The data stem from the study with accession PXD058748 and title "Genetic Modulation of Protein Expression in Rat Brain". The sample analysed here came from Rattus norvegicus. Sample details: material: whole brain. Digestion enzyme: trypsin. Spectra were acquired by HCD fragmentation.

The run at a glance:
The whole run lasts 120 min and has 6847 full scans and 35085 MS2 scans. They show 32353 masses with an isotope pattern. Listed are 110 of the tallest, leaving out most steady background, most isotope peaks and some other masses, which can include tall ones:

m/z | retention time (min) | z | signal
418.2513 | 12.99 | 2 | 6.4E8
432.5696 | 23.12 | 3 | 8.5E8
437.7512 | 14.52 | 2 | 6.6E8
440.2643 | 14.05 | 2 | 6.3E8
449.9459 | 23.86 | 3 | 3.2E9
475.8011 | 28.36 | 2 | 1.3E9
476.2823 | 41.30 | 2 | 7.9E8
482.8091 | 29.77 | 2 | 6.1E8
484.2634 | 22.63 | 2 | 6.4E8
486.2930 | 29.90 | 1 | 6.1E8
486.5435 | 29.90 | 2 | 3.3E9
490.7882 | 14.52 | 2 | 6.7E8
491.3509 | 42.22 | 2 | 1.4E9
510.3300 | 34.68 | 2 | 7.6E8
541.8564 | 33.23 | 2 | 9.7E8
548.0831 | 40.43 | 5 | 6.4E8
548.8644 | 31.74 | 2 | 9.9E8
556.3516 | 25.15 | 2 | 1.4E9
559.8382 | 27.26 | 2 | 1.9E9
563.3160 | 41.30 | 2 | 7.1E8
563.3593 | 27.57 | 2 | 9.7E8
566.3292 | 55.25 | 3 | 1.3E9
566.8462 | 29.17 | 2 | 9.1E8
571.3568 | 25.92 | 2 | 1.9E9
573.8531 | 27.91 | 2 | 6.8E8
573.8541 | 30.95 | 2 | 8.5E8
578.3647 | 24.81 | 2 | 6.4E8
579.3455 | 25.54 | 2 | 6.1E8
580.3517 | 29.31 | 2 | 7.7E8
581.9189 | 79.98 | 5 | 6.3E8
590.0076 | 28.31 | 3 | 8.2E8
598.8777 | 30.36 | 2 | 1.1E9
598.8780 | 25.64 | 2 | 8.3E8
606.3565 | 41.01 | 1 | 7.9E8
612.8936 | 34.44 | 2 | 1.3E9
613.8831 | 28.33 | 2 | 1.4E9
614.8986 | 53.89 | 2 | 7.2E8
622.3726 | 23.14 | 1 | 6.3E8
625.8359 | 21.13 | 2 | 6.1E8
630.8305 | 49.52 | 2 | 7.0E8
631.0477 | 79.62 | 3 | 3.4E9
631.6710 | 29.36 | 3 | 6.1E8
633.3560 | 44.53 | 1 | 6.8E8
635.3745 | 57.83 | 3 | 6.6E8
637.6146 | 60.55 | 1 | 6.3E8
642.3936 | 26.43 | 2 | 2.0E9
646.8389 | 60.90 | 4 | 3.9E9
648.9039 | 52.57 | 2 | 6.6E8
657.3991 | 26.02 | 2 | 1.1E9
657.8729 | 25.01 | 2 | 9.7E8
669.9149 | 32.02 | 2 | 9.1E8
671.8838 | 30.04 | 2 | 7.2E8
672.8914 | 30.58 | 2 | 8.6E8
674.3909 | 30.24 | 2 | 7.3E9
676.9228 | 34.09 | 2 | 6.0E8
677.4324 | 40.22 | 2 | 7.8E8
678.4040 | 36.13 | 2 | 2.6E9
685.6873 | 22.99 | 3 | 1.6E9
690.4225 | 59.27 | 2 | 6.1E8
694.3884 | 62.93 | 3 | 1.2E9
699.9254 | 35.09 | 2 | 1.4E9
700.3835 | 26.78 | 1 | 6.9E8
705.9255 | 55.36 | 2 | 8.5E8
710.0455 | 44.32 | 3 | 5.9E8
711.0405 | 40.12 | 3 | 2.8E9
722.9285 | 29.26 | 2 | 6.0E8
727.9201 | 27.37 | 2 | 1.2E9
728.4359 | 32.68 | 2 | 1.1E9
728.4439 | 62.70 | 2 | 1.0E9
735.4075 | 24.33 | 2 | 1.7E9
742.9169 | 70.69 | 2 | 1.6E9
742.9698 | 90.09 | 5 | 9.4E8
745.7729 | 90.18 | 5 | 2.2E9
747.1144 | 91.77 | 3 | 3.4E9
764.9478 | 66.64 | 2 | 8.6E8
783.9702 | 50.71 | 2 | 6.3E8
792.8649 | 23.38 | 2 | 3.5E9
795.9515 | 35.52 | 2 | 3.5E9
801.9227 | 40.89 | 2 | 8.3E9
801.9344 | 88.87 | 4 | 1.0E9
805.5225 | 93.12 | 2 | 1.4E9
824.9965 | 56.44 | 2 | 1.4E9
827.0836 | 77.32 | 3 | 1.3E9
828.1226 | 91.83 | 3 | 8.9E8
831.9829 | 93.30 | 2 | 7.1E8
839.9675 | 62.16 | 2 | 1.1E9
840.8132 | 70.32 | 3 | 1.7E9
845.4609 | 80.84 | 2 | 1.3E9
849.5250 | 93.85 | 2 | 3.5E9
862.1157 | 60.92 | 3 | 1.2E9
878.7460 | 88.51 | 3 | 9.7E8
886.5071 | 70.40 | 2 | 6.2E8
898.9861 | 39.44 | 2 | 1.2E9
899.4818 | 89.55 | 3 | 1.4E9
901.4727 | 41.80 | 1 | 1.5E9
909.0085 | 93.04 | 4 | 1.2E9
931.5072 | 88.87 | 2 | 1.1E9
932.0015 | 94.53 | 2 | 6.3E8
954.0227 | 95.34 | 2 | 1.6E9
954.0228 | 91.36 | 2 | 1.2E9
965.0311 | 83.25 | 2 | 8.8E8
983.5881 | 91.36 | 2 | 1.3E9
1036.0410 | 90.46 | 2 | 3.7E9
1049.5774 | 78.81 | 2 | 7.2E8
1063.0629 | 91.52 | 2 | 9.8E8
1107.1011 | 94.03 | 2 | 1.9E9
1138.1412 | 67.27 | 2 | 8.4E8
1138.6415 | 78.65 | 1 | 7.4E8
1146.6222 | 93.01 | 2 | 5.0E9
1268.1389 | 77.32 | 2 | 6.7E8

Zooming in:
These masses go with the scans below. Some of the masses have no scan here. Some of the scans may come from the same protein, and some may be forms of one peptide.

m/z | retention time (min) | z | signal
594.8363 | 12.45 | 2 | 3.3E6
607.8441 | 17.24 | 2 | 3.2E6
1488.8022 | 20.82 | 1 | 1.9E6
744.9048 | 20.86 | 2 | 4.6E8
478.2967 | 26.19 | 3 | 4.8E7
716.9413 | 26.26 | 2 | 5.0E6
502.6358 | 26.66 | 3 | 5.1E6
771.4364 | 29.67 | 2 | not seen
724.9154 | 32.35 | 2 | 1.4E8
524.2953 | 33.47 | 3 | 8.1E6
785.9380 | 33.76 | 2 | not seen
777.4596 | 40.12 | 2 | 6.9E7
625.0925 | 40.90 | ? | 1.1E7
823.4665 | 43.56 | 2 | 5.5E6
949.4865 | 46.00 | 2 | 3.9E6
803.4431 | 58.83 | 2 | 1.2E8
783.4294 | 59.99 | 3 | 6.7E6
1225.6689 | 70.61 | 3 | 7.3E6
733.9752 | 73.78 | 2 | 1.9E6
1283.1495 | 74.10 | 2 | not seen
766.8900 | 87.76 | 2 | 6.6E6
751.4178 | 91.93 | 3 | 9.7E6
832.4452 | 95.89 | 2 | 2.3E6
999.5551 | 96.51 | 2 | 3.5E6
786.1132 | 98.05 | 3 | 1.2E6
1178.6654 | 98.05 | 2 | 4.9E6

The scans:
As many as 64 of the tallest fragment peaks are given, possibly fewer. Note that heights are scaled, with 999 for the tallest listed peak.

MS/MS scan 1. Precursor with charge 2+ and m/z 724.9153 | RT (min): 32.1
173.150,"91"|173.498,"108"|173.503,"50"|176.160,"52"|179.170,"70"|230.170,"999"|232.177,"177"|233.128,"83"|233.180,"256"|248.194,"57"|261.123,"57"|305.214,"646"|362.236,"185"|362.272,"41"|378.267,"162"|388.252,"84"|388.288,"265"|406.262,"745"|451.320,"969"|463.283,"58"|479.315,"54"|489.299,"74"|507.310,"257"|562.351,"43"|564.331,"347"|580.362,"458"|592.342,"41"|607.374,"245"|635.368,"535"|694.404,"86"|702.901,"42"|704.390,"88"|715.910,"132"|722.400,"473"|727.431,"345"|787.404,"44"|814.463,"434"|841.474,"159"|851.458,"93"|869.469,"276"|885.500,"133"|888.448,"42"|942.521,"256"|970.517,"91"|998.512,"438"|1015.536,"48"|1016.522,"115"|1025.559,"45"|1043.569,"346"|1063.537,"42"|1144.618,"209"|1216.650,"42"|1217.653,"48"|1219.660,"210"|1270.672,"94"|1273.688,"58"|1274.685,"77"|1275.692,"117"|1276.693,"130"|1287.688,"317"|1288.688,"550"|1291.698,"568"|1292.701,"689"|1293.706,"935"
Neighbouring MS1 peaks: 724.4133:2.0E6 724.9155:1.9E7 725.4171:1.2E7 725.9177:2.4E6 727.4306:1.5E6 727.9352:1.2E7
Labelled peaks: 451.320 [y1+], 580.362 [y2+], 727.431 [y3+], 814.463 [y4+], 885.500 [y5+], 942.521 [y6+], 1043.569 [y7+], 406.262 [b1+], 507.310 [b2+], 564.331 [b3+], 635.368 [b4+], 722.400 [b5+], 869.469 [b6+], 998.512 [b7+], 562.351 [y2-H2O+], 1025.559 [y7-H2O+], 489.299 [b2-H2O+], 704.390 [b5-H2O+], 851.458 [b6-H2O+], 378.267 [a1+], 479.315 [a2+], 607.374 [a4+], 694.404 [a5+], 841.474 [a6+], 970.517 [a7+], 715.910 [precursor-H2O++], 305.214 [cleaved tag]
Suggested sequence: [+304.2071]-TTGASFEK[+304.2071], probability 0.99

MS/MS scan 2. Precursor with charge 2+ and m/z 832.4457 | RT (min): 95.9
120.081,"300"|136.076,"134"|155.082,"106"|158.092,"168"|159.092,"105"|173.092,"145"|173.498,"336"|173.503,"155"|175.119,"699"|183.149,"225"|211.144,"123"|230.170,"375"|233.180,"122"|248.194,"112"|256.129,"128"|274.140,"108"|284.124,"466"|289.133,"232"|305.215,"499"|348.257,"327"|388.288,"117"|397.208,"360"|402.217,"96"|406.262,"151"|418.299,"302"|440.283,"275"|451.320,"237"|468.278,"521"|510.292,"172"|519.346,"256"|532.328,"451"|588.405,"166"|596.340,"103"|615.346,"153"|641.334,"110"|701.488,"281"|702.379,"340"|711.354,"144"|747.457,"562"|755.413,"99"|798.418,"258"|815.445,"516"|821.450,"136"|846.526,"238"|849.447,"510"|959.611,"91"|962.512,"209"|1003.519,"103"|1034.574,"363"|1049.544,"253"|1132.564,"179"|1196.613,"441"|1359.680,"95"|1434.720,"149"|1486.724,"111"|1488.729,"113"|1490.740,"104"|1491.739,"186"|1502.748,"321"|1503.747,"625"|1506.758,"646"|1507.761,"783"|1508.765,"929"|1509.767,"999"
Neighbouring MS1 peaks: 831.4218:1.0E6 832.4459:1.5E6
Labelled peaks: 175.119 [y1+], 532.328 [y4+], 815.445 [y7+], 962.512 [y8+], 1049.544 [y9+], 1196.613 [y10+], 468.278 [b1+], 615.346 [b2+], 702.379 [b3+], 849.447 [b4+], 1003.519 [b6+], 1132.564 [b7+], 158.092 [y1-NH3+], 289.133 [y2-NH3+], 402.217 [y3-NH3+], 798.418 [y7-NH3+], 440.283 [a1+], 821.450 [a4+], 284.124 [internal PGE], 397.208 [internal PGEL], 510.292 [internal PGELL], 641.334 [internal PGELLM], 120.081 [F immonium], 136.076 [Y immonium], 305.215 [cleaved tag]
Suggested sequence: [+304.2071]-YFSFPGELLMR, probability 0.99

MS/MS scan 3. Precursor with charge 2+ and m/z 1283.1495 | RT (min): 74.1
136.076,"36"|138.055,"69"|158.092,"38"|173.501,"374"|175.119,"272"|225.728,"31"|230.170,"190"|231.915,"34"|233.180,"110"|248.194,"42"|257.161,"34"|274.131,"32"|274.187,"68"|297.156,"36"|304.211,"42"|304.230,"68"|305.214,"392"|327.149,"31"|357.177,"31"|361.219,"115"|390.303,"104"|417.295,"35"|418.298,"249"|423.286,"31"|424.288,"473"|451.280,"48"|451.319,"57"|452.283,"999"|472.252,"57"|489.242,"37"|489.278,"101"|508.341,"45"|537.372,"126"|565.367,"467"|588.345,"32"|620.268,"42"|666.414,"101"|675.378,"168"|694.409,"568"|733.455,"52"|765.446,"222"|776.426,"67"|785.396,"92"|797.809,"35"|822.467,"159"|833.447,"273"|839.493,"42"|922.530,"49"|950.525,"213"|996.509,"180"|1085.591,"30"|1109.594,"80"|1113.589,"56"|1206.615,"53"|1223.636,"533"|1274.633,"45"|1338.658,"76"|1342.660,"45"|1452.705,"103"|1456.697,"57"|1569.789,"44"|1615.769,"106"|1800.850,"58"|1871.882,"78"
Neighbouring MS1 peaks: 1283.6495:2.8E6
Labelled peaks: 175.119 [y1+], 274.187 [y2+], 361.219 [y3+], 489.278 [y4+], 588.345 [y5+], 675.378 [y6+], 776.426 [y7+], 833.447 [y8+], 996.509 [y9+], 1109.594 [y10+], 1223.636 [y11+], 1338.658 [y12+], 1452.705 [y13+], 1615.769 [y14+], 1800.850 [y16+], 1871.882 [y17+], 452.283 [b1+], 565.367 [b2+], 694.409 [b3+], 765.446 [b4+], 822.467 [b5+], 950.525 [b6+], 1113.589 [b7+], 1342.660 [b9+], 1456.697 [b10+], 1569.789 [b11+], 158.092 [y1-NH3+], 257.161 [y2-NH3+], 472.252 [y4-NH3+], 1206.615 [y11-NH3+], 424.288 [a1+], 537.372 [a2+], 666.414 [a3+], 922.530 [a6+], 1085.591 [a7+], 1274.633 [precursor-NH3++], 136.076 [Y immonium], 305.214 [cleaved tag]
Suggested sequence: [+304.2071]-FIEAGQYNDNLYGTSVQSVR, probability 0.99

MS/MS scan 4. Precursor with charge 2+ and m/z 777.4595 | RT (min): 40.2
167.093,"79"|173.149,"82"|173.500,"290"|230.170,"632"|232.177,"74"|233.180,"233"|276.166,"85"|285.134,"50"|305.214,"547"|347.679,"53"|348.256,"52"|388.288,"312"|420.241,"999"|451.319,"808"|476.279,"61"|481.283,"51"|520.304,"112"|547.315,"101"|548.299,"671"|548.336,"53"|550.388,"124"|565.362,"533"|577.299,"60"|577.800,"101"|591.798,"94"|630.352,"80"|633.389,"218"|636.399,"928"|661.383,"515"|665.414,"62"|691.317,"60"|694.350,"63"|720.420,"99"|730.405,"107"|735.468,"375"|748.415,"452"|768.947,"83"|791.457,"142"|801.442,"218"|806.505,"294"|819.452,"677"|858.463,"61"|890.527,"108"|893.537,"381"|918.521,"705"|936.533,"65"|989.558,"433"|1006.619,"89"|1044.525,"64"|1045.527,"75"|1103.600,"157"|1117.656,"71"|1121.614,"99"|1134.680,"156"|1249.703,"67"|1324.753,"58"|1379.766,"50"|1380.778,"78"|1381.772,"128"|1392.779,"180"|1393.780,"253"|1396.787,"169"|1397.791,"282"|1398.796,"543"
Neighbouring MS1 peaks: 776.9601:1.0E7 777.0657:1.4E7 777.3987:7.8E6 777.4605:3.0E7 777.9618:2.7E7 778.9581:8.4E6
Labelled peaks: 451.319 [y1+], 565.362 [y2+], 636.399 [y3+], 735.468 [y4+], 806.505 [y5+], 893.537 [y6+], 1006.619 [y7+], 1134.680 [y8+], 420.241 [b1+], 548.299 [b2+], 661.383 [b3+], 748.415 [b4+], 819.452 [b5+], 918.521 [b6+], 989.558 [b7+], 1103.600 [b8+], 548.336 [y2-NH3+], 1117.656 [y8-NH3+], 730.405 [b4-H2O+], 801.442 [b5-H2O+], 520.304 [a2+], 633.389 [a3+], 720.420 [a4+], 791.457 [a5+], 890.527 [a6+], 768.947 [precursor-NH3++], 305.214 [cleaved tag]
Suggested sequence: [+304.2071]-DQLSAVANK[+304.2071], probability 0.99
Apparently also in the isolation window: [+304.2071]-GNAM[+15.9949]VEEGHFAAEDVK[+304.2071]/3 at m/z 776.73, with 476.279 [b2+], 547.315 [b3+], 550.388 [y2+], 665.414 [y3+], 694.350 [b4+], 936.533 [y6+]

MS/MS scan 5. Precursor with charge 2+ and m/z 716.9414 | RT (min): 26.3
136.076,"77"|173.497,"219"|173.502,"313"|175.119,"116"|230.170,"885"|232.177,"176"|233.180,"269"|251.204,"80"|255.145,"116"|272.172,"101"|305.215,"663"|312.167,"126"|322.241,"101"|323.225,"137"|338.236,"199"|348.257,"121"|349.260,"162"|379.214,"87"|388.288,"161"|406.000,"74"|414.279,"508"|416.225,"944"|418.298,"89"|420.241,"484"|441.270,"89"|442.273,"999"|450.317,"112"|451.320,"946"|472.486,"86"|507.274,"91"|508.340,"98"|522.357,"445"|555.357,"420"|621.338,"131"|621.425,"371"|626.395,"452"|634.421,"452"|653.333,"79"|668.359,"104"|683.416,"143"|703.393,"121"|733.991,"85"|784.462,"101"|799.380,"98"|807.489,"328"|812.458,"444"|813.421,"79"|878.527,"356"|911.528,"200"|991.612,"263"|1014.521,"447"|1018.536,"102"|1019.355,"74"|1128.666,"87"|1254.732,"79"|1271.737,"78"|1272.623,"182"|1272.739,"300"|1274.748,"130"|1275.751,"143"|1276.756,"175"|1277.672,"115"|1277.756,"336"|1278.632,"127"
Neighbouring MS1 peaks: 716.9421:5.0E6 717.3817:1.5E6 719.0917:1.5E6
Labelled peaks: 451.320 [y1+], 522.357 [y2+], 621.425 [y3+], 807.489 [y5+], 878.527 [y6+], 991.612 [y7+], 442.273 [b1+], 555.357 [b2+], 626.395 [b3+], 683.416 [b4+], 812.458 [b5+], 911.528 [b6+], 414.279 [a1+], 784.462 [a5+], 305.215 [cleaved tag]
Suggested sequence: [+304.2071]-HLAGEVAK[+304.2071], probability 0.99

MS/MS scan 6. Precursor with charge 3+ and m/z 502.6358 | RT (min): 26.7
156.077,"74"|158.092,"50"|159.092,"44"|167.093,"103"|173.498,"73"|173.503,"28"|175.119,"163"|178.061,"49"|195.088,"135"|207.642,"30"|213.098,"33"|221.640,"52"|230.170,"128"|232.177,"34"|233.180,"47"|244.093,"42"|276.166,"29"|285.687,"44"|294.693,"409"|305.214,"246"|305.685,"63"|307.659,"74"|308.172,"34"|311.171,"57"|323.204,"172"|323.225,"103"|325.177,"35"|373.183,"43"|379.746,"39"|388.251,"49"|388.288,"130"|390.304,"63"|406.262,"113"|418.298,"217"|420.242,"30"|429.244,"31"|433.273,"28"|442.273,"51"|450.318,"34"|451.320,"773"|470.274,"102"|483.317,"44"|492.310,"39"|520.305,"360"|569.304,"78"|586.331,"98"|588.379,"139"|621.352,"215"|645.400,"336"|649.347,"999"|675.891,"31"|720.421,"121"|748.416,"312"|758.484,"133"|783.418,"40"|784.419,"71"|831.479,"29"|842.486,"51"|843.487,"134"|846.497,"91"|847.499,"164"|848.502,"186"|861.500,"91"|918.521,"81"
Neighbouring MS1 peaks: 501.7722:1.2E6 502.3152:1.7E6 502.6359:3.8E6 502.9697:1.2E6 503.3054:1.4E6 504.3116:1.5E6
Labelled peaks: 451.320 [y1+], 588.379 [y2+], 294.693 [y2++], 645.400 [y3+], 323.204 [y3++], 758.484 [y4+], 379.746 [y4++], 406.262 [b1+], 520.305 [b2+], 649.347 [b3+], 748.416 [b4+], 861.500 [b5+], 918.521 [b6+], 843.487 [b5-H2O+], 492.310 [a2+], 621.352 [a3+], 720.421 [a4+], 167.093 [internal GH-CO], 195.088 [internal GH], 244.093 [internal NE], 308.172 [internal LGH], 305.214 [cleaved tag]
Suggested sequence: [+304.2071]-TNEVLGHK[+304.2071], probability 0.99

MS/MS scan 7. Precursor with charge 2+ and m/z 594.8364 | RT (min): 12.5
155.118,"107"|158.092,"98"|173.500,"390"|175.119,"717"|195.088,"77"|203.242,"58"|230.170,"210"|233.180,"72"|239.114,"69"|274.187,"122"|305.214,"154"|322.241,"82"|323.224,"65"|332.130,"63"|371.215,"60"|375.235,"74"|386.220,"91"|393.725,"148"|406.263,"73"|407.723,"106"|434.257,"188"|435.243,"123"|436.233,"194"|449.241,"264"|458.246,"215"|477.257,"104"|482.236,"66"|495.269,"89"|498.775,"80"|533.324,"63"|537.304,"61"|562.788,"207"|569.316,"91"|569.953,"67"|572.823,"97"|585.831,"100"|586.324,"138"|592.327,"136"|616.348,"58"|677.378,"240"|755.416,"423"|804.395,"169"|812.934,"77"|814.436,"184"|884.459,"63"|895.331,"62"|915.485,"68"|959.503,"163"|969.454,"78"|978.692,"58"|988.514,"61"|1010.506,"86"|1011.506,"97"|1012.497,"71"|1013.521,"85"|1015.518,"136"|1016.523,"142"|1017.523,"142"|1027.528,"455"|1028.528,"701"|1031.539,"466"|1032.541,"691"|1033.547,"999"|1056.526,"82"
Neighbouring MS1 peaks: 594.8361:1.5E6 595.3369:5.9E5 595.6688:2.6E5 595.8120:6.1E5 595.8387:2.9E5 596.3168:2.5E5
Labelled peaks: 175.119 [y1+], 274.187 [y2+], 375.235 [y3+], 569.316 [y5+], 755.416 [y7+], 434.257 [b1+], 533.324 [b2+], 677.378 [b4+], 814.436 [b5+], 407.723 [b5++], 915.485 [b6+], 458.246 [b6++], 158.092 [y1-NH3+], 495.269 [y4-NH3+], 449.241 [b6-H2O++], 498.775 [b7-H2O++], 406.263 [a1+], 585.831 [precursor-H2O++], 586.324 [precursor-NH3++], 305.214 [cleaved tag]
Suggested sequence: [+304.2071]-EVSGHTVR, probability 0.99

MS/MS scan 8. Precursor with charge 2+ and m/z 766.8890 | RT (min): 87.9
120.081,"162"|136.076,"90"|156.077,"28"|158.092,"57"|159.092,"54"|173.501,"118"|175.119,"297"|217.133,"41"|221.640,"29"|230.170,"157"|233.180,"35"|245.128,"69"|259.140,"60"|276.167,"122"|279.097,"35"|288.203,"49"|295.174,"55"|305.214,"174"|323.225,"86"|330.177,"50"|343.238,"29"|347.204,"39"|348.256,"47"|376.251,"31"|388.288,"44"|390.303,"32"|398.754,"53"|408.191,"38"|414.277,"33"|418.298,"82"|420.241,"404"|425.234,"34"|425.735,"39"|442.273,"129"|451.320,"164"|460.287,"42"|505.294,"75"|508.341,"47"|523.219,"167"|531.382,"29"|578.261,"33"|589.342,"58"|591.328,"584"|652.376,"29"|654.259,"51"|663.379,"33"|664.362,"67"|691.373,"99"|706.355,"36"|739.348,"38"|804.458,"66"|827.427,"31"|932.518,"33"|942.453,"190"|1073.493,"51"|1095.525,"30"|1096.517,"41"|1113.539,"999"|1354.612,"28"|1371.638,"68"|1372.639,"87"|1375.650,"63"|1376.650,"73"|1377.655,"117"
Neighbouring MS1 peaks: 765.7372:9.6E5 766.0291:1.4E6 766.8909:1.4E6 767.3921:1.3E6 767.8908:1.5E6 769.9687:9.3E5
Labelled peaks: 175.119 [y1+], 276.167 [y2+], 347.204 [y3+], 460.287 [y4+], 591.328 [y5+], 706.355 [y6+], 1113.539 [y9+], 420.241 [b1+], 664.362 [b3+], 827.427 [b4+], 942.453 [b5+], 1073.493 [b6+], 158.092 [y1-NH3+], 259.140 [y2-NH3+], 330.177 [y3-NH3+], 442.273 [y4-H2O+], 1095.525 [y9-H2O+], 1096.517 [y9-NH3+], 217.133 [internal PF-CO], 245.128 [internal PF], 279.097 [internal YD], 408.191 [internal PFY], 523.219 [internal PFYD], 654.259 [internal PFYDM], 120.081 [F immonium], 136.076 [Y immonium], 305.214 [cleaved tag]
Suggested sequence: [+304.2071]-DPFYDMLATR, probability 0.99

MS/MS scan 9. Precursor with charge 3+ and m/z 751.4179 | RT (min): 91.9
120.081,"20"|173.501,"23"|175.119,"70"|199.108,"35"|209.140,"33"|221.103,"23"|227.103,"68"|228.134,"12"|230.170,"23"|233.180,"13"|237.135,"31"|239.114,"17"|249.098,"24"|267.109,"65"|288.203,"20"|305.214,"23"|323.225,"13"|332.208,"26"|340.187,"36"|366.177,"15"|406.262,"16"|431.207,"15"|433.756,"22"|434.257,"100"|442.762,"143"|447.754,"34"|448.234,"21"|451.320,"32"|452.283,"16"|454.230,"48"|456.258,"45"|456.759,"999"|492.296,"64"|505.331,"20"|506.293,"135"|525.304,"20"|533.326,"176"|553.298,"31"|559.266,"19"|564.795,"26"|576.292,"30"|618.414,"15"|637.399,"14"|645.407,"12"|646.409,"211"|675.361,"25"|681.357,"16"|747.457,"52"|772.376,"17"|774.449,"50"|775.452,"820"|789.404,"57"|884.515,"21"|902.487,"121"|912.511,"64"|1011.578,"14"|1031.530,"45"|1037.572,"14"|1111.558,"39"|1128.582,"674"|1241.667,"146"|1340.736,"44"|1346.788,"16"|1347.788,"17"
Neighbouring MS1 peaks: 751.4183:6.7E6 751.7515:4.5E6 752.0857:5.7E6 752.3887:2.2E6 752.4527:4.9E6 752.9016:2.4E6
Labelled peaks: 175.119 [y1+], 288.203 [y2+], 448.234 [y3+], 576.292 [y4+], 675.361 [y5+], 789.404 [y6+], 902.487 [y7+], 1031.530 [y8+], 1128.582 [y9+], 564.795 [y9++], 1241.667 [y10+], 1340.736 [y11+], 434.257 [b1+], 533.326 [b2+], 646.409 [b3+], 775.452 [b4+], 912.511 [b5+], 456.759 [b5++], 1011.578 [b6+], 506.293 [b6++], 431.207 [y3-NH3+], 559.266 [y4-NH3+], 772.376 [y6-NH3+], 1111.558 [y9-NH3+], 447.754 [b5-H2O++], 406.262 [a1+], 505.331 [a2+], 618.414 [a3+], 747.457 [a4+], 884.515 [a5+], 199.108 [internal PE-CO], 209.140 [internal HV-CO], 227.103 [internal PE], 228.134 [internal LN], 237.135 [internal HV], 239.114 [internal EH-CO], 249.098 [internal EH-H2O], 267.109 [internal EH], 340.187 [internal IPE], 366.177 [internal EHV], 454.230 [internal PELN], 553.298 [internal PELNV], 681.357 [internal PELNVQ], 305.214 [cleaved tag]
Suggested sequence: [+304.2071]-EVLEHVIPELNVQC[+57.0215]LR, probability 0.99

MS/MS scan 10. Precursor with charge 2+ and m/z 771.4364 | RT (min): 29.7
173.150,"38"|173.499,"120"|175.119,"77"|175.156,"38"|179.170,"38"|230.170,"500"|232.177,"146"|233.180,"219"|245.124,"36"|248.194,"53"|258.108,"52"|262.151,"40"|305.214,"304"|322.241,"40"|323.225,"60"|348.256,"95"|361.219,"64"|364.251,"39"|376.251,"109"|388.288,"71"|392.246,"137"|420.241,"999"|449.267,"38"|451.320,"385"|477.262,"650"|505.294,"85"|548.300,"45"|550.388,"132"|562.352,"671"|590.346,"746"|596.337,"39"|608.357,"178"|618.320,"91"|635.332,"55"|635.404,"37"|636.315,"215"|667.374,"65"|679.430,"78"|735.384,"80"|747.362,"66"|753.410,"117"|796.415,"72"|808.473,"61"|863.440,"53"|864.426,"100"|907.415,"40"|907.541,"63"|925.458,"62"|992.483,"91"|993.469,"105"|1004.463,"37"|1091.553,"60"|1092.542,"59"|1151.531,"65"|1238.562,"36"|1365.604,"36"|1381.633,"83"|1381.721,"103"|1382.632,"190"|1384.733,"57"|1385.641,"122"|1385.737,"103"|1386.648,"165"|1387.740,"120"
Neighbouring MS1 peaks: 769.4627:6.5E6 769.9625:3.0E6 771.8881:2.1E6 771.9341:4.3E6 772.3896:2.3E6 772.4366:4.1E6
Labelled peaks: 451.320 [y1+], 550.388 [y2+], 679.430 [y3+], 808.473 [y4+], 907.541 [y5+], 420.241 [b1+], 477.262 [b2+], 548.300 [b3+], 635.332 [b4+], 863.440 [b6+], 992.483 [b7+], 1091.553 [b8+], 392.246 [a1+], 449.267 [a2+], 305.214 [cleaved tag]
Suggested sequence: [+304.2071]-DGASVEEVK[+304.2071], probability 0.99

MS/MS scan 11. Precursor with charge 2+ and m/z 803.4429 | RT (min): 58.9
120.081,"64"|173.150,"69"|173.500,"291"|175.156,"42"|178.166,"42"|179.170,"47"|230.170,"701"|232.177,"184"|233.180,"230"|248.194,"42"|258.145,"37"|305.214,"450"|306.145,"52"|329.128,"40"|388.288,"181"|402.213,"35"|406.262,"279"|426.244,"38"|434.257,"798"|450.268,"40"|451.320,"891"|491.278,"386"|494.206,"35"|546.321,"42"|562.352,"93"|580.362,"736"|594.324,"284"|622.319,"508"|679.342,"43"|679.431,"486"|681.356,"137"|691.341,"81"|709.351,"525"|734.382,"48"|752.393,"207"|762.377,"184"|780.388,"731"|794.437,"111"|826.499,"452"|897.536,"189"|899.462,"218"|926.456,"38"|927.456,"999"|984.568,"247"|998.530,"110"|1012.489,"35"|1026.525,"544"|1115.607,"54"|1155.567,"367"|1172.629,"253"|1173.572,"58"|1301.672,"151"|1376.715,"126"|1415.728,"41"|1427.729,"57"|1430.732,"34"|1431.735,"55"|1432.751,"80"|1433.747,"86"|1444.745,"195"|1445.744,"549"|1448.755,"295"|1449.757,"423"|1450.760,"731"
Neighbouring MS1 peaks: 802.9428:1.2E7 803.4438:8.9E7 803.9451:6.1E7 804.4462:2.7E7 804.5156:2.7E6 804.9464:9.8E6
Labelled peaks: 451.320 [y1+], 580.362 [y2+], 679.431 [y3+], 826.499 [y4+], 897.536 [y5+], 984.568 [y6+], 1115.607 [y7+], 1172.629 [y8+], 434.257 [b1+], 491.278 [b2+], 622.319 [b3+], 709.351 [b4+], 780.388 [b5+], 927.456 [b6+], 1026.525 [b7+], 1155.567 [b8+], 562.352 [y2-H2O+], 691.341 [b4-H2O+], 762.377 [b5-H2O+], 406.262 [a1+], 594.324 [a3+], 681.356 [a4+], 752.393 [a5+], 899.462 [a6+], 998.530 [a7+], 794.437 [precursor-H2O++], 306.145 [internal SAF], 120.081 [F immonium], 305.214 [cleaved tag]
Suggested sequence: [+304.2071]-EGMSAFVEK[+304.2071], probability 0.99

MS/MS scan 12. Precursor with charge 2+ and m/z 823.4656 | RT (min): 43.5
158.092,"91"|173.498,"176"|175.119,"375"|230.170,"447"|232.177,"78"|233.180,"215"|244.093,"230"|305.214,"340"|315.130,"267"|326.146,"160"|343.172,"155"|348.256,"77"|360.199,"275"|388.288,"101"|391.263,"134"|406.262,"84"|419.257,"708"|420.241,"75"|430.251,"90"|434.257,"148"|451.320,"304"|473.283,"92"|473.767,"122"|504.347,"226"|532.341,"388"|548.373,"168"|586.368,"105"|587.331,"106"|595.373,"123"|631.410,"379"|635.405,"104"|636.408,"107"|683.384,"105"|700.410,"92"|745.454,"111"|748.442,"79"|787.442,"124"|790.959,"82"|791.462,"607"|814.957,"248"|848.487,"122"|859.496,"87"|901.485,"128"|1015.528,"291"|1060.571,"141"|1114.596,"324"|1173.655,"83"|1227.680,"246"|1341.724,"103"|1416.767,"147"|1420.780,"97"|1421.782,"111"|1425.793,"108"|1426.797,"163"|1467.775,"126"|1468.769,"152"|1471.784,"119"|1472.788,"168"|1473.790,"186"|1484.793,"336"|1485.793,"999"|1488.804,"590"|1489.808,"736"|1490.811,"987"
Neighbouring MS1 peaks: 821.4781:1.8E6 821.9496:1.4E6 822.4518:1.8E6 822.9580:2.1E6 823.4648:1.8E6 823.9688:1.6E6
Labelled peaks: 175.119 [y1+], 901.485 [y7+], 1015.528 [y9+], 1114.596 [y10+], 532.341 [b2+], 631.410 [b3+], 745.454 [b5+], 1471.784 [b11+], 158.092 [y1-NH3+], 504.347 [a2+], 814.957 [precursor-NH3++], 305.214 [cleaved tag], 1472.788 [b11+ iso1], 1473.790 [b11+ iso2]
Suggested sequence: [+304.2071]-LNVGGTYFLTTR, probability 0.20; alternatively [+304.2071]-NLVGGTYFLTTR, probability 0.20; alternatively none of these, probability 0.60
The peaks leave doubt about the order of one residue pair.

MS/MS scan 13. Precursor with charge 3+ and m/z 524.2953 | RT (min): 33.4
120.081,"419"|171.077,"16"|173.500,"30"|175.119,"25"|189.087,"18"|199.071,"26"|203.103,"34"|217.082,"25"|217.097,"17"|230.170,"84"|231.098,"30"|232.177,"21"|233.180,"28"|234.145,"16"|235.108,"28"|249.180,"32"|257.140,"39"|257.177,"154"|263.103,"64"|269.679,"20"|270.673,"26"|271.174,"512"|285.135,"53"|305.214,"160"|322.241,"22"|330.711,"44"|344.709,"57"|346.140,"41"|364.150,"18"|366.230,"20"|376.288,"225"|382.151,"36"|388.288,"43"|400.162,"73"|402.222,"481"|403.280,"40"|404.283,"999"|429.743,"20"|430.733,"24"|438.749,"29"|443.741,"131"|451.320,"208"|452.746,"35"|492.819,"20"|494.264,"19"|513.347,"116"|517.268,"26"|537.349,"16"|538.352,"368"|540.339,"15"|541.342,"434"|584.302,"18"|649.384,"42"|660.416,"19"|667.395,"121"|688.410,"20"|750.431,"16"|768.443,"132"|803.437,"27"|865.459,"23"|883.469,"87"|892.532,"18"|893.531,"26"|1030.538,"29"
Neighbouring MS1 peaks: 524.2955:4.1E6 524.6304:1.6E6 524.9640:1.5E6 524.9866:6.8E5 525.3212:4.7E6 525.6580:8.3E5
Labelled peaks: 451.320 [y1+], 538.352 [y2+], 269.679 [y2++], 667.395 [y3+], 768.443 [y4+], 883.469 [y5+], 1030.538 [y6+], 584.302 [y7++], 404.283 [b1+], 541.342 [b2+], 271.174 [b2++], 688.410 [b3+], 344.709 [b3++], 803.437 [b4+], 402.222 [b4++], 452.746 [b5++], 517.268 [b6++], 649.384 [y3-H2O+], 750.431 [y4-H2O+], 865.459 [y5-H2O+], 443.741 [b5-H2O++], 376.288 [a1+], 513.347 [a2+], 660.416 [a3+], 189.087 [internal DT-CO], 199.071 [internal DT-H2O], 203.103 [internal TE-CO], 217.082 [internal DT], 231.098 [internal TE], 235.108 [internal FD-CO], 257.140 [internal HF-CO], 263.103 [internal FD], 285.135 [internal HF], 346.140 [internal FDT-H2O], 364.150 [internal FDT], 400.162 [internal HFD], 120.081 [F immonium], 305.214 [cleaved tag]
Suggested sequence: [+304.2071]-VHFDTESK[+304.2071], probability 0.99

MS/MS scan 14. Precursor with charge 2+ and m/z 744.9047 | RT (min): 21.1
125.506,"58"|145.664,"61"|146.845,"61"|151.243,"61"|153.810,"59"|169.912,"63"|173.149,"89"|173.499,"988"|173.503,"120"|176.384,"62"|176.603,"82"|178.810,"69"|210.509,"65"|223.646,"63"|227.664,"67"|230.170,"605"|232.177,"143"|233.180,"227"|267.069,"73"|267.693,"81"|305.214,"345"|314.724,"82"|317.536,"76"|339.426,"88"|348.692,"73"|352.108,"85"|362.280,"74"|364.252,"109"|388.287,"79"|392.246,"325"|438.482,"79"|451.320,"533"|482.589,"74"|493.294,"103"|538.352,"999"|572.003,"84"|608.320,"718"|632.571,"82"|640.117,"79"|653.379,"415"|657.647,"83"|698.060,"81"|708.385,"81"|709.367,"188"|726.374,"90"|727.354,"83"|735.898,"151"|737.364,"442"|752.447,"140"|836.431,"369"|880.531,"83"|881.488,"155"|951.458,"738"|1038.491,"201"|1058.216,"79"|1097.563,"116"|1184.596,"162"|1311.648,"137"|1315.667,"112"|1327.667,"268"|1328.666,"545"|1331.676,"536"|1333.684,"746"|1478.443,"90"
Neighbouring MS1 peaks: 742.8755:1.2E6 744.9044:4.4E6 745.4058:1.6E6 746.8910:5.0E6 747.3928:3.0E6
Labelled peaks: 451.320 [y1+], 538.352 [y2+], 653.379 [y3+], 752.447 [y4+], 881.488 [y5+], 1097.563 [y7+], 392.246 [b1+], 493.294 [b2+], 608.320 [b3+], 737.364 [b4+], 836.431 [b5+], 951.458 [b6+], 1038.491 [b7+], 364.252 [a1+], 709.367 [a4+], 735.898 [precursor-H2O++], 305.214 [cleaved tag]
Suggested sequence: [+304.2071]-STDEVDSK[+304.2071], probability 0.99

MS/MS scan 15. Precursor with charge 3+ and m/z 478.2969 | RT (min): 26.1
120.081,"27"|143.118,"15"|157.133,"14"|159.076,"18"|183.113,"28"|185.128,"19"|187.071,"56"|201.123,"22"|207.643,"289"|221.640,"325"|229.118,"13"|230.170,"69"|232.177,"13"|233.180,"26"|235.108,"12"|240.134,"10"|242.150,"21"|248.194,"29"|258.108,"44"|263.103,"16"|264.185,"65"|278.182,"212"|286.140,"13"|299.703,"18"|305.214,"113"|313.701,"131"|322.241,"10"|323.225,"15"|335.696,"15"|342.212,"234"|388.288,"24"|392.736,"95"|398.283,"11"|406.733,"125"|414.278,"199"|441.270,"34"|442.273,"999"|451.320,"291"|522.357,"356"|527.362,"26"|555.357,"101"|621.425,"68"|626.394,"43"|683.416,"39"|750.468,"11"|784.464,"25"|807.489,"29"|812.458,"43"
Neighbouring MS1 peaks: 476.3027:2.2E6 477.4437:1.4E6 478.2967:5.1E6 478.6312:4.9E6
The same neutral mass as scan 5, in a different charge state and at about the same time. Recurring here: scan 5's b2+, b3+, b4+, b5+, y1+, y2+, y3+ and y5+.
Labelled peaks: 451.320 [y1+], 522.357 [y2+], 621.425 [y3+], 750.468 [y4+], 807.489 [y5+], 442.273 [b1+], 221.640 [b1++], 555.357 [b2+], 278.182 [b2++], 626.394 [b3+], 313.701 [b3++], 683.416 [b4+], 342.212 [b4++], 812.458 [b5+], 406.733 [b5++], 414.278 [a1+], 527.362 [a2+], 784.464 [a5+], 157.133 [internal LA-CO], 159.076 [internal GE-CO], 185.128 [internal LA], 187.071 [internal GE], 201.123 [internal EV-CO], 229.118 [internal EV], 242.150 [internal LAG], 258.108 [internal AGE], 286.140 [internal GEV], 305.214 [cleaved tag]
Suggested sequence: [+304.2071]-HLAGEVAK[+304.2071], probability 0.99

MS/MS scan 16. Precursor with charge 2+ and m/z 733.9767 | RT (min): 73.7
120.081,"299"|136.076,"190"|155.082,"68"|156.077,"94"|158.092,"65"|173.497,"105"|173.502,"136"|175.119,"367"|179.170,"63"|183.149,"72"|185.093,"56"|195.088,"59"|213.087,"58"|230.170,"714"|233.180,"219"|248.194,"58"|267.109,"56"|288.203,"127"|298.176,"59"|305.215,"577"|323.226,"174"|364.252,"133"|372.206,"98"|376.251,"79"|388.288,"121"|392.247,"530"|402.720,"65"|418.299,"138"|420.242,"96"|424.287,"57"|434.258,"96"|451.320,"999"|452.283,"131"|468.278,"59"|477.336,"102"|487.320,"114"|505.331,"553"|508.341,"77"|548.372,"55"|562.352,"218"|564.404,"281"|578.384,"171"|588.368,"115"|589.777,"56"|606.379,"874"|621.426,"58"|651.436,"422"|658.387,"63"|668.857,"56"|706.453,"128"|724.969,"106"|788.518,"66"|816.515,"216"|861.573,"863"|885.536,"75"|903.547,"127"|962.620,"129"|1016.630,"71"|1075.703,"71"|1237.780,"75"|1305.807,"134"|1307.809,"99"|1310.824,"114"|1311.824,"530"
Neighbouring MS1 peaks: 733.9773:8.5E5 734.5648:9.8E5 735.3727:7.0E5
Labelled peaks: 451.320 [y1+], 564.404 [y2+], 651.436 [y3+], 861.573 [y5+], 962.620 [y6+], 1075.703 [y7+], 392.247 [b1+], 505.331 [b2+], 606.379 [b3+], 816.515 [b5+], 903.547 [b6+], 1016.630 [b7+], 487.320 [b2-H2O+], 588.368 [b3-H2O+], 885.536 [b6-H2O+], 364.252 [a1+], 477.336 [a2+], 578.384 [a3+], 788.518 [a5+], 724.969 [precursor-H2O++], 298.176 [internal PLS], 305.215 [cleaved tag]
Suggested sequence: [+304.2071]-SLTPLSLK[+304.2071], probability 0.99

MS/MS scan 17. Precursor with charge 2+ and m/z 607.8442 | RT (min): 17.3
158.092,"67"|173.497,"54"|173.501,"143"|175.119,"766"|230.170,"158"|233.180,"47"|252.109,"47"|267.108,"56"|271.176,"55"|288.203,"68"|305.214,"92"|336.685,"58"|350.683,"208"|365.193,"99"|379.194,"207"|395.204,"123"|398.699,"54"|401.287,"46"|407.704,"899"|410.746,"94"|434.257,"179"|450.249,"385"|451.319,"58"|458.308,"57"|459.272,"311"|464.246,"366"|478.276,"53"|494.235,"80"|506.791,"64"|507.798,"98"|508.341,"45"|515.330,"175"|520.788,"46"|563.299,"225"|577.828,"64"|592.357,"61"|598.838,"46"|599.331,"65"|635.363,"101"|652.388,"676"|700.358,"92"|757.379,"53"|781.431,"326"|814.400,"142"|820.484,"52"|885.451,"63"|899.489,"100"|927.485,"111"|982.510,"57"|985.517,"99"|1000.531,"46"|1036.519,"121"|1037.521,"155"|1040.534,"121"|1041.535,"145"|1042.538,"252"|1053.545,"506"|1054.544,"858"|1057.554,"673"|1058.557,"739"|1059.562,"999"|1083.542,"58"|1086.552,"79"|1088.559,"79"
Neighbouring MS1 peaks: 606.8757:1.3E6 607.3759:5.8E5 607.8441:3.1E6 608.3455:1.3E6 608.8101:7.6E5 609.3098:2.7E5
Labelled peaks: 175.119 [y1+], 288.203 [y2+], 401.287 [y3+], 458.308 [y4+], 515.330 [y5+], 652.388 [y6+], 781.431 [y7+], 434.257 [b1+], 563.299 [b2+], 700.358 [b3+], 757.379 [b4+], 379.194 [b4++], 814.400 [b5+], 407.704 [b5++], 927.485 [b6+], 464.246 [b6++], 520.788 [b7++], 158.092 [y1-NH3+], 271.176 [y2-NH3+], 635.363 [y6-NH3+], 398.699 [b5-H2O++], 899.489 [a6+], 598.838 [precursor-H2O++], 599.331 [precursor-NH3++], 252.109 [internal HGG], 365.193 [internal HGGL], 305.214 [cleaved tag]
Suggested sequence: [+304.2071]-EEHGGLIR, probability 0.99

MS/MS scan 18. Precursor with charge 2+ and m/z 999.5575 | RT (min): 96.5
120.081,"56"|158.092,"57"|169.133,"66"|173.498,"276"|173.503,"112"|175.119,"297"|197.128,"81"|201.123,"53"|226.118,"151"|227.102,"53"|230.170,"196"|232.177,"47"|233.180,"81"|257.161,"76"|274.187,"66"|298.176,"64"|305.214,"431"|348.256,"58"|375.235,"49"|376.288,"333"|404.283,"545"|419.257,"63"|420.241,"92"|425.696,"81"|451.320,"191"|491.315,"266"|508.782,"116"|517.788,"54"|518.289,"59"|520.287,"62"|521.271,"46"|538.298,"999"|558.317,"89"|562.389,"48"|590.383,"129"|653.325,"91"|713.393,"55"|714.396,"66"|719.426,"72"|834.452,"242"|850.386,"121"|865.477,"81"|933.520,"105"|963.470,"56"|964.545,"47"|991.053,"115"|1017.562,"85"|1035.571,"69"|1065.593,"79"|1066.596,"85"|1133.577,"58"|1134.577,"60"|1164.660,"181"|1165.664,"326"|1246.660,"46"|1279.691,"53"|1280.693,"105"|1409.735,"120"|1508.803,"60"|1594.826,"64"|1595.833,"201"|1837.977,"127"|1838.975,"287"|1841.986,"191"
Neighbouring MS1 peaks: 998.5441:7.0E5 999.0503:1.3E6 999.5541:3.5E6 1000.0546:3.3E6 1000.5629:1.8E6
Labelled peaks: 175.119 [y1+], 274.187 [y2+], 375.235 [y3+], 538.298 [y4+], 653.325 [y5+], 865.477 [y7+], 964.545 [y8+], 1065.593 [y9+], 1164.660 [y10+], 1279.691 [y11+], 1594.826 [y14+], 404.283 [b1+], 491.315 [b2+], 590.383 [b3+], 719.426 [b4+], 834.452 [b5+], 933.520 [b6+], 158.092 [y1-NH3+], 257.161 [y2-NH3+], 520.287 [y4-H2O+], 521.271 [y4-NH3+], 376.288 [a1+], 562.389 [a3+], 201.123 [internal VT], 305.214 [cleaved tag], 1066.596 [y9+ iso1]
Suggested sequence: [+304.2071]-VSVEDVTVLVDYTVR, probability 0.99

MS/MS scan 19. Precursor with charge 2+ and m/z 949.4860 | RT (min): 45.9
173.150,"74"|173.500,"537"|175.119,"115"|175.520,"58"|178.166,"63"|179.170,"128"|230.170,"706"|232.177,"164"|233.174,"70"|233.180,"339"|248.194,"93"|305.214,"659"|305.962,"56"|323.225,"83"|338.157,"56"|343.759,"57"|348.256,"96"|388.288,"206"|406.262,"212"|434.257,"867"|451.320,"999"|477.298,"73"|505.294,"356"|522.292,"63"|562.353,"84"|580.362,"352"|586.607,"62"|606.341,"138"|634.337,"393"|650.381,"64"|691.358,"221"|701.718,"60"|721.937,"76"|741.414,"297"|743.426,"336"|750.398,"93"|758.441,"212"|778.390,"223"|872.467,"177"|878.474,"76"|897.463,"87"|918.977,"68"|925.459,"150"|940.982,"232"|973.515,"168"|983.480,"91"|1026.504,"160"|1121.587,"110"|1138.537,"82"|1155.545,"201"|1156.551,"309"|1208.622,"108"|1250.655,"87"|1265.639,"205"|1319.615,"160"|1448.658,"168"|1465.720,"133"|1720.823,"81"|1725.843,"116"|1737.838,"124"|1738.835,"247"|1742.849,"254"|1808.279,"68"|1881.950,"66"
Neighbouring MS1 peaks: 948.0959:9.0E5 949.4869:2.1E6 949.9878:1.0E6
Labelled peaks: 451.320 [y1+], 580.362 [y2+], 743.426 [y3+], 872.467 [y4+], 973.515 [y5+], 434.257 [b1+], 505.294 [b2+], 634.337 [b3+], 691.358 [b4+], 778.390 [b5+], 925.459 [b6+], 1026.504 [b7+], 1155.545 [b8+], 562.353 [y2-H2O+], 406.262 [a1+], 477.298 [a2+], 606.341 [a3+], 750.398 [a5+], 897.463 [a6+], 940.982 [precursor-NH3++], 305.214 [cleaved tag]
Suggested sequence: [+304.2071]-EAEGSFTEYEK[+304.2071], probability 0.99

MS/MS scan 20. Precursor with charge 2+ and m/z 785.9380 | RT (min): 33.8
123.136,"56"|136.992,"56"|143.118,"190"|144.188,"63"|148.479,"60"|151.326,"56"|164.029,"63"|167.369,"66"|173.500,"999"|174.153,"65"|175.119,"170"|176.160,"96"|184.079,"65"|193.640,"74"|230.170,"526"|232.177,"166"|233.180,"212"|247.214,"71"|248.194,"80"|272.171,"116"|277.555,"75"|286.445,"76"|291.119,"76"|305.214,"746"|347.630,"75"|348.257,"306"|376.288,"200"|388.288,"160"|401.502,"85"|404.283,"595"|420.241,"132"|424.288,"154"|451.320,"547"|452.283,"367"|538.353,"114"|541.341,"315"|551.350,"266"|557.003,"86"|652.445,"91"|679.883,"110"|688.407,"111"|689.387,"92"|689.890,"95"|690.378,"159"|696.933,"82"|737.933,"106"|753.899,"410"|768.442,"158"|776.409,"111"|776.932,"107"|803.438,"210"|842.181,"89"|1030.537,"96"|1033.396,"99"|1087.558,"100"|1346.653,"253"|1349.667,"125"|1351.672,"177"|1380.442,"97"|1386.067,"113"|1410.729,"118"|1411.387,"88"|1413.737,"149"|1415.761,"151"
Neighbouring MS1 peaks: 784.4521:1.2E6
Same neutral mass as scan 13, in a different charge state and at about the same time. Shared peaks include that scan's b1+, b2+, b3+, b4+, y1+, y2+, y4+ and y6+.
Labelled peaks: 451.320 [y1+], 538.353 [y2+], 768.442 [y4+], 1030.537 [y6+], 404.283 [b1+], 541.341 [b2+], 688.407 [b3+], 803.438 [b4+], 376.288 [a1+], 776.932 [precursor-H2O++], 305.214 [cleaved tag]
Suggested sequence: [+304.2071]-VHFDTESK[+304.2071], probability 0.98

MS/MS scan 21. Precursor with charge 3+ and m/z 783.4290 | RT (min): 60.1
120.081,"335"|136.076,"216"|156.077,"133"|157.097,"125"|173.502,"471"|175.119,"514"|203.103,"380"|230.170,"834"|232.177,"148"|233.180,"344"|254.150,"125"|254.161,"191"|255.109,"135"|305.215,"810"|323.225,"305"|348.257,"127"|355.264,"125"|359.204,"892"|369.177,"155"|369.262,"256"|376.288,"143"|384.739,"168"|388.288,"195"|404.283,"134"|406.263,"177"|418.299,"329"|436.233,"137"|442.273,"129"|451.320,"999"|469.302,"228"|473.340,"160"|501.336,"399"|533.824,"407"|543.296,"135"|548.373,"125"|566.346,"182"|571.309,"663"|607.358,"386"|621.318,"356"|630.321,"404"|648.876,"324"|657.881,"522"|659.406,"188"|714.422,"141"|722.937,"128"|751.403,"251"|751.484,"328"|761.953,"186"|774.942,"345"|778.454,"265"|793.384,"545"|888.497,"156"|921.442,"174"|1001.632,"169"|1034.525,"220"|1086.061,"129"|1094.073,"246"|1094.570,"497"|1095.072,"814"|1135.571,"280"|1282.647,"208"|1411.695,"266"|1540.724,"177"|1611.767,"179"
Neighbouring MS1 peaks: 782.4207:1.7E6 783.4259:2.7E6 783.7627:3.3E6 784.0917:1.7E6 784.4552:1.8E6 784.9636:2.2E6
Labelled peaks: 203.103 [y2+], 359.204 [y3+], 630.321 [y6+], 793.384 [y7+], 921.442 [y8+], 1034.525 [y9+], 1135.571 [y10+], 1282.647 [y11+], 1411.695 [y12+], 1540.724 [y13+], 1611.767 [y14+], 369.262 [b1++], 469.302 [b3++], 533.824 [b4++], 607.358 [b5++], 657.881 [b6++], 714.422 [b7++], 778.454 [b8++], 888.497 [b10++], 648.876 [b6-H2O++], 120.081 [F immonium], 136.076 [Y immonium], 305.215 [cleaved tag]
Suggested sequence: [+304.2071]-K[+304.2071]AEEFTLQYGVDRPS, probability 0.99

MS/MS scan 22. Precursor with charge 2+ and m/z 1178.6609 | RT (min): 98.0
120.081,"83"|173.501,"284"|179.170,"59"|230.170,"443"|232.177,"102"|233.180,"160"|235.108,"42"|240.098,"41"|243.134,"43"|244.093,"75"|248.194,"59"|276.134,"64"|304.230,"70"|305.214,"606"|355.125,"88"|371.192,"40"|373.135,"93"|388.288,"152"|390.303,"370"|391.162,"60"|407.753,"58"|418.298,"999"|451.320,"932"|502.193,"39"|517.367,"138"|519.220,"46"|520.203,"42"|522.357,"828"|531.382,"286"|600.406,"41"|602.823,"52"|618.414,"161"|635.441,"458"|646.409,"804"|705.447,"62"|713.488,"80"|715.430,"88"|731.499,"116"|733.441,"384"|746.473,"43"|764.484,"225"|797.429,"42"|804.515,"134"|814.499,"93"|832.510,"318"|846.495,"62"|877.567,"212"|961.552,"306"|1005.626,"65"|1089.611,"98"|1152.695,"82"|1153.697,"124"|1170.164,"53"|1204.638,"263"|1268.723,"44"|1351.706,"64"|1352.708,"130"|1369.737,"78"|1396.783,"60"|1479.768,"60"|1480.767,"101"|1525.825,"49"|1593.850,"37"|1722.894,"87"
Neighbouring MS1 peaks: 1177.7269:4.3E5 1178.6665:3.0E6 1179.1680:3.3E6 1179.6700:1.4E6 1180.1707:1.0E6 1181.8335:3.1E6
Labelled peaks: 451.320 [y1+], 522.357 [y2+], 635.441 [y3+], 764.484 [y4+], 877.567 [y5+], 1005.626 [y6+], 1152.695 [y7+], 418.298 [b1+], 531.382 [b2+], 646.409 [b3+], 733.441 [b4+], 832.510 [b5+], 961.552 [b6+], 1089.611 [b7+], 1204.638 [b8+], 1351.706 [b9+], 1479.768 [b10+], 746.473 [y4-H2O+], 715.430 [b4-H2O+], 814.499 [b5-H2O+], 390.303 [a1+], 618.414 [a3+], 705.447 [a4+], 804.515 [a5+], 243.134 [internal LE], 244.093 [internal QD], 276.134 [internal FQ], 355.125 [internal EQD-H2O], 371.192 [internal QLE], 373.135 [internal EQD], 391.162 [internal QDF], 519.220 [internal QDFQ], 520.203 [internal EQDF], 120.081 [F immonium], 305.214 [cleaved tag], 1480.767 [b10+ iso1]
Suggested sequence: [+304.2071]-LLDSVEQDFQLEIAK[+304.2071], probability 0.99

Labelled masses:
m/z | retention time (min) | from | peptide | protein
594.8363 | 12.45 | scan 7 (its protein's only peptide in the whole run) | [+304.2071]-EVSGHTVR | Sltm (rests on one peptide)
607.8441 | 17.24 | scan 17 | [+304.2071]-EEHGGLIR | U2af2
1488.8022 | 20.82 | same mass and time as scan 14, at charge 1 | [+304.2071]-STDEVDSK[+304.2071] | Sptbn1
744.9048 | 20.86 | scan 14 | [+304.2071]-STDEVDSK[+304.2071] | Sptbn1
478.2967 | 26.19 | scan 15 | [+304.2071]-HLAGEVAK[+304.2071] | Psmd2
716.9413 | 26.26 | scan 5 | [+304.2071]-HLAGEVAK[+304.2071] | Psmd2
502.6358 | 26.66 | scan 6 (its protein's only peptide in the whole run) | [+304.2071]-TNEVLGHK[+304.2071] | Ttbk2 (rests on one peptide)
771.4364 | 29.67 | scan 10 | [+304.2071]-DGASVEEVK[+304.2071] | Nasp
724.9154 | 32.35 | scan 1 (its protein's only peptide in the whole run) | [+304.2071]-TTGASFEK[+304.2071] | Scamp1 (rests on one peptide)
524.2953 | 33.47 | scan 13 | [+304.2071]-VHFDTESK[+304.2071] | Gfm1
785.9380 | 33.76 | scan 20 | [+304.2071]-VHFDTESK[+304.2071] | Gfm1
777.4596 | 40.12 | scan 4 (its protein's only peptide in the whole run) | [+304.2071]-DQLSAVANK[+304.2071] | Commd9 (rests on one peptide)
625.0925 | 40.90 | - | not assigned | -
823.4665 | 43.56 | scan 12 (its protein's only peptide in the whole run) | [+304.2071]-LNVGGTYFLTTR (only a guess) | Kctd5, if the peptide is right (rests on one peptide)
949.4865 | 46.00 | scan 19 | [+304.2071]-EAEGSFTEYEK[+304.2071] | Nasp
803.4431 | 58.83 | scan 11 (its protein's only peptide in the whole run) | [+304.2071]-EGMSAFVEK[+304.2071] | Echs1 (rests on one peptide)
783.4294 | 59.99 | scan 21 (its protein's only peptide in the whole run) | [+304.2071]-K[+304.2071]AEEFTLQYGVDRPS | Ube2l6 (rests on one peptide)
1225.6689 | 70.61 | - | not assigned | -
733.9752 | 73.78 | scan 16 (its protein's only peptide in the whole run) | [+304.2071]-SLTPLSLK[+304.2071] | Nyap2 (rests on one peptide)
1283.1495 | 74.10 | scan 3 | [+304.2071]-FIEAGQYNDNLYGTSVQSVR | Dlg2
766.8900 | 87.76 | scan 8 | [+304.2071]-DPFYDMLATR | Cyth3
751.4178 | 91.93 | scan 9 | [+304.2071]-EVLEHVIPELNVQC[+57.0215]LR | Sipa1l1
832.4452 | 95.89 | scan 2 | [+304.2071]-YFSFPGELLMR | Slc1a3 (or a close relative)
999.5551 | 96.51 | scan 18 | [+304.2071]-VSVEDVTVLVDYTVR | Ptpra
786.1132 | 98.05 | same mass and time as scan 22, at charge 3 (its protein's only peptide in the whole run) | [+304.2071]-LLDSVEQDFQLEIAK[+304.2071] | Protein tyrosine kinase 9-like (A6-related protein) (Predicted), isoform CRA_a (A6I2Q0) (rests on one peptide)
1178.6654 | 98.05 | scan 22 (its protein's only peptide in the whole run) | [+304.2071]-LLDSVEQDFQLEIAK[+304.2071] | Protein tyrosine kinase 9-like (A6-related protein) (Predicted), isoform CRA_a (A6I2Q0) (rests on one peptide)

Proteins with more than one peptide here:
- Scans 10 and 19: 2 peptides of Nuclear autoantigenic sperm protein (Nasp, Q66HD3). These scans cover residues 395-403 and 615-625 of its 776 residues.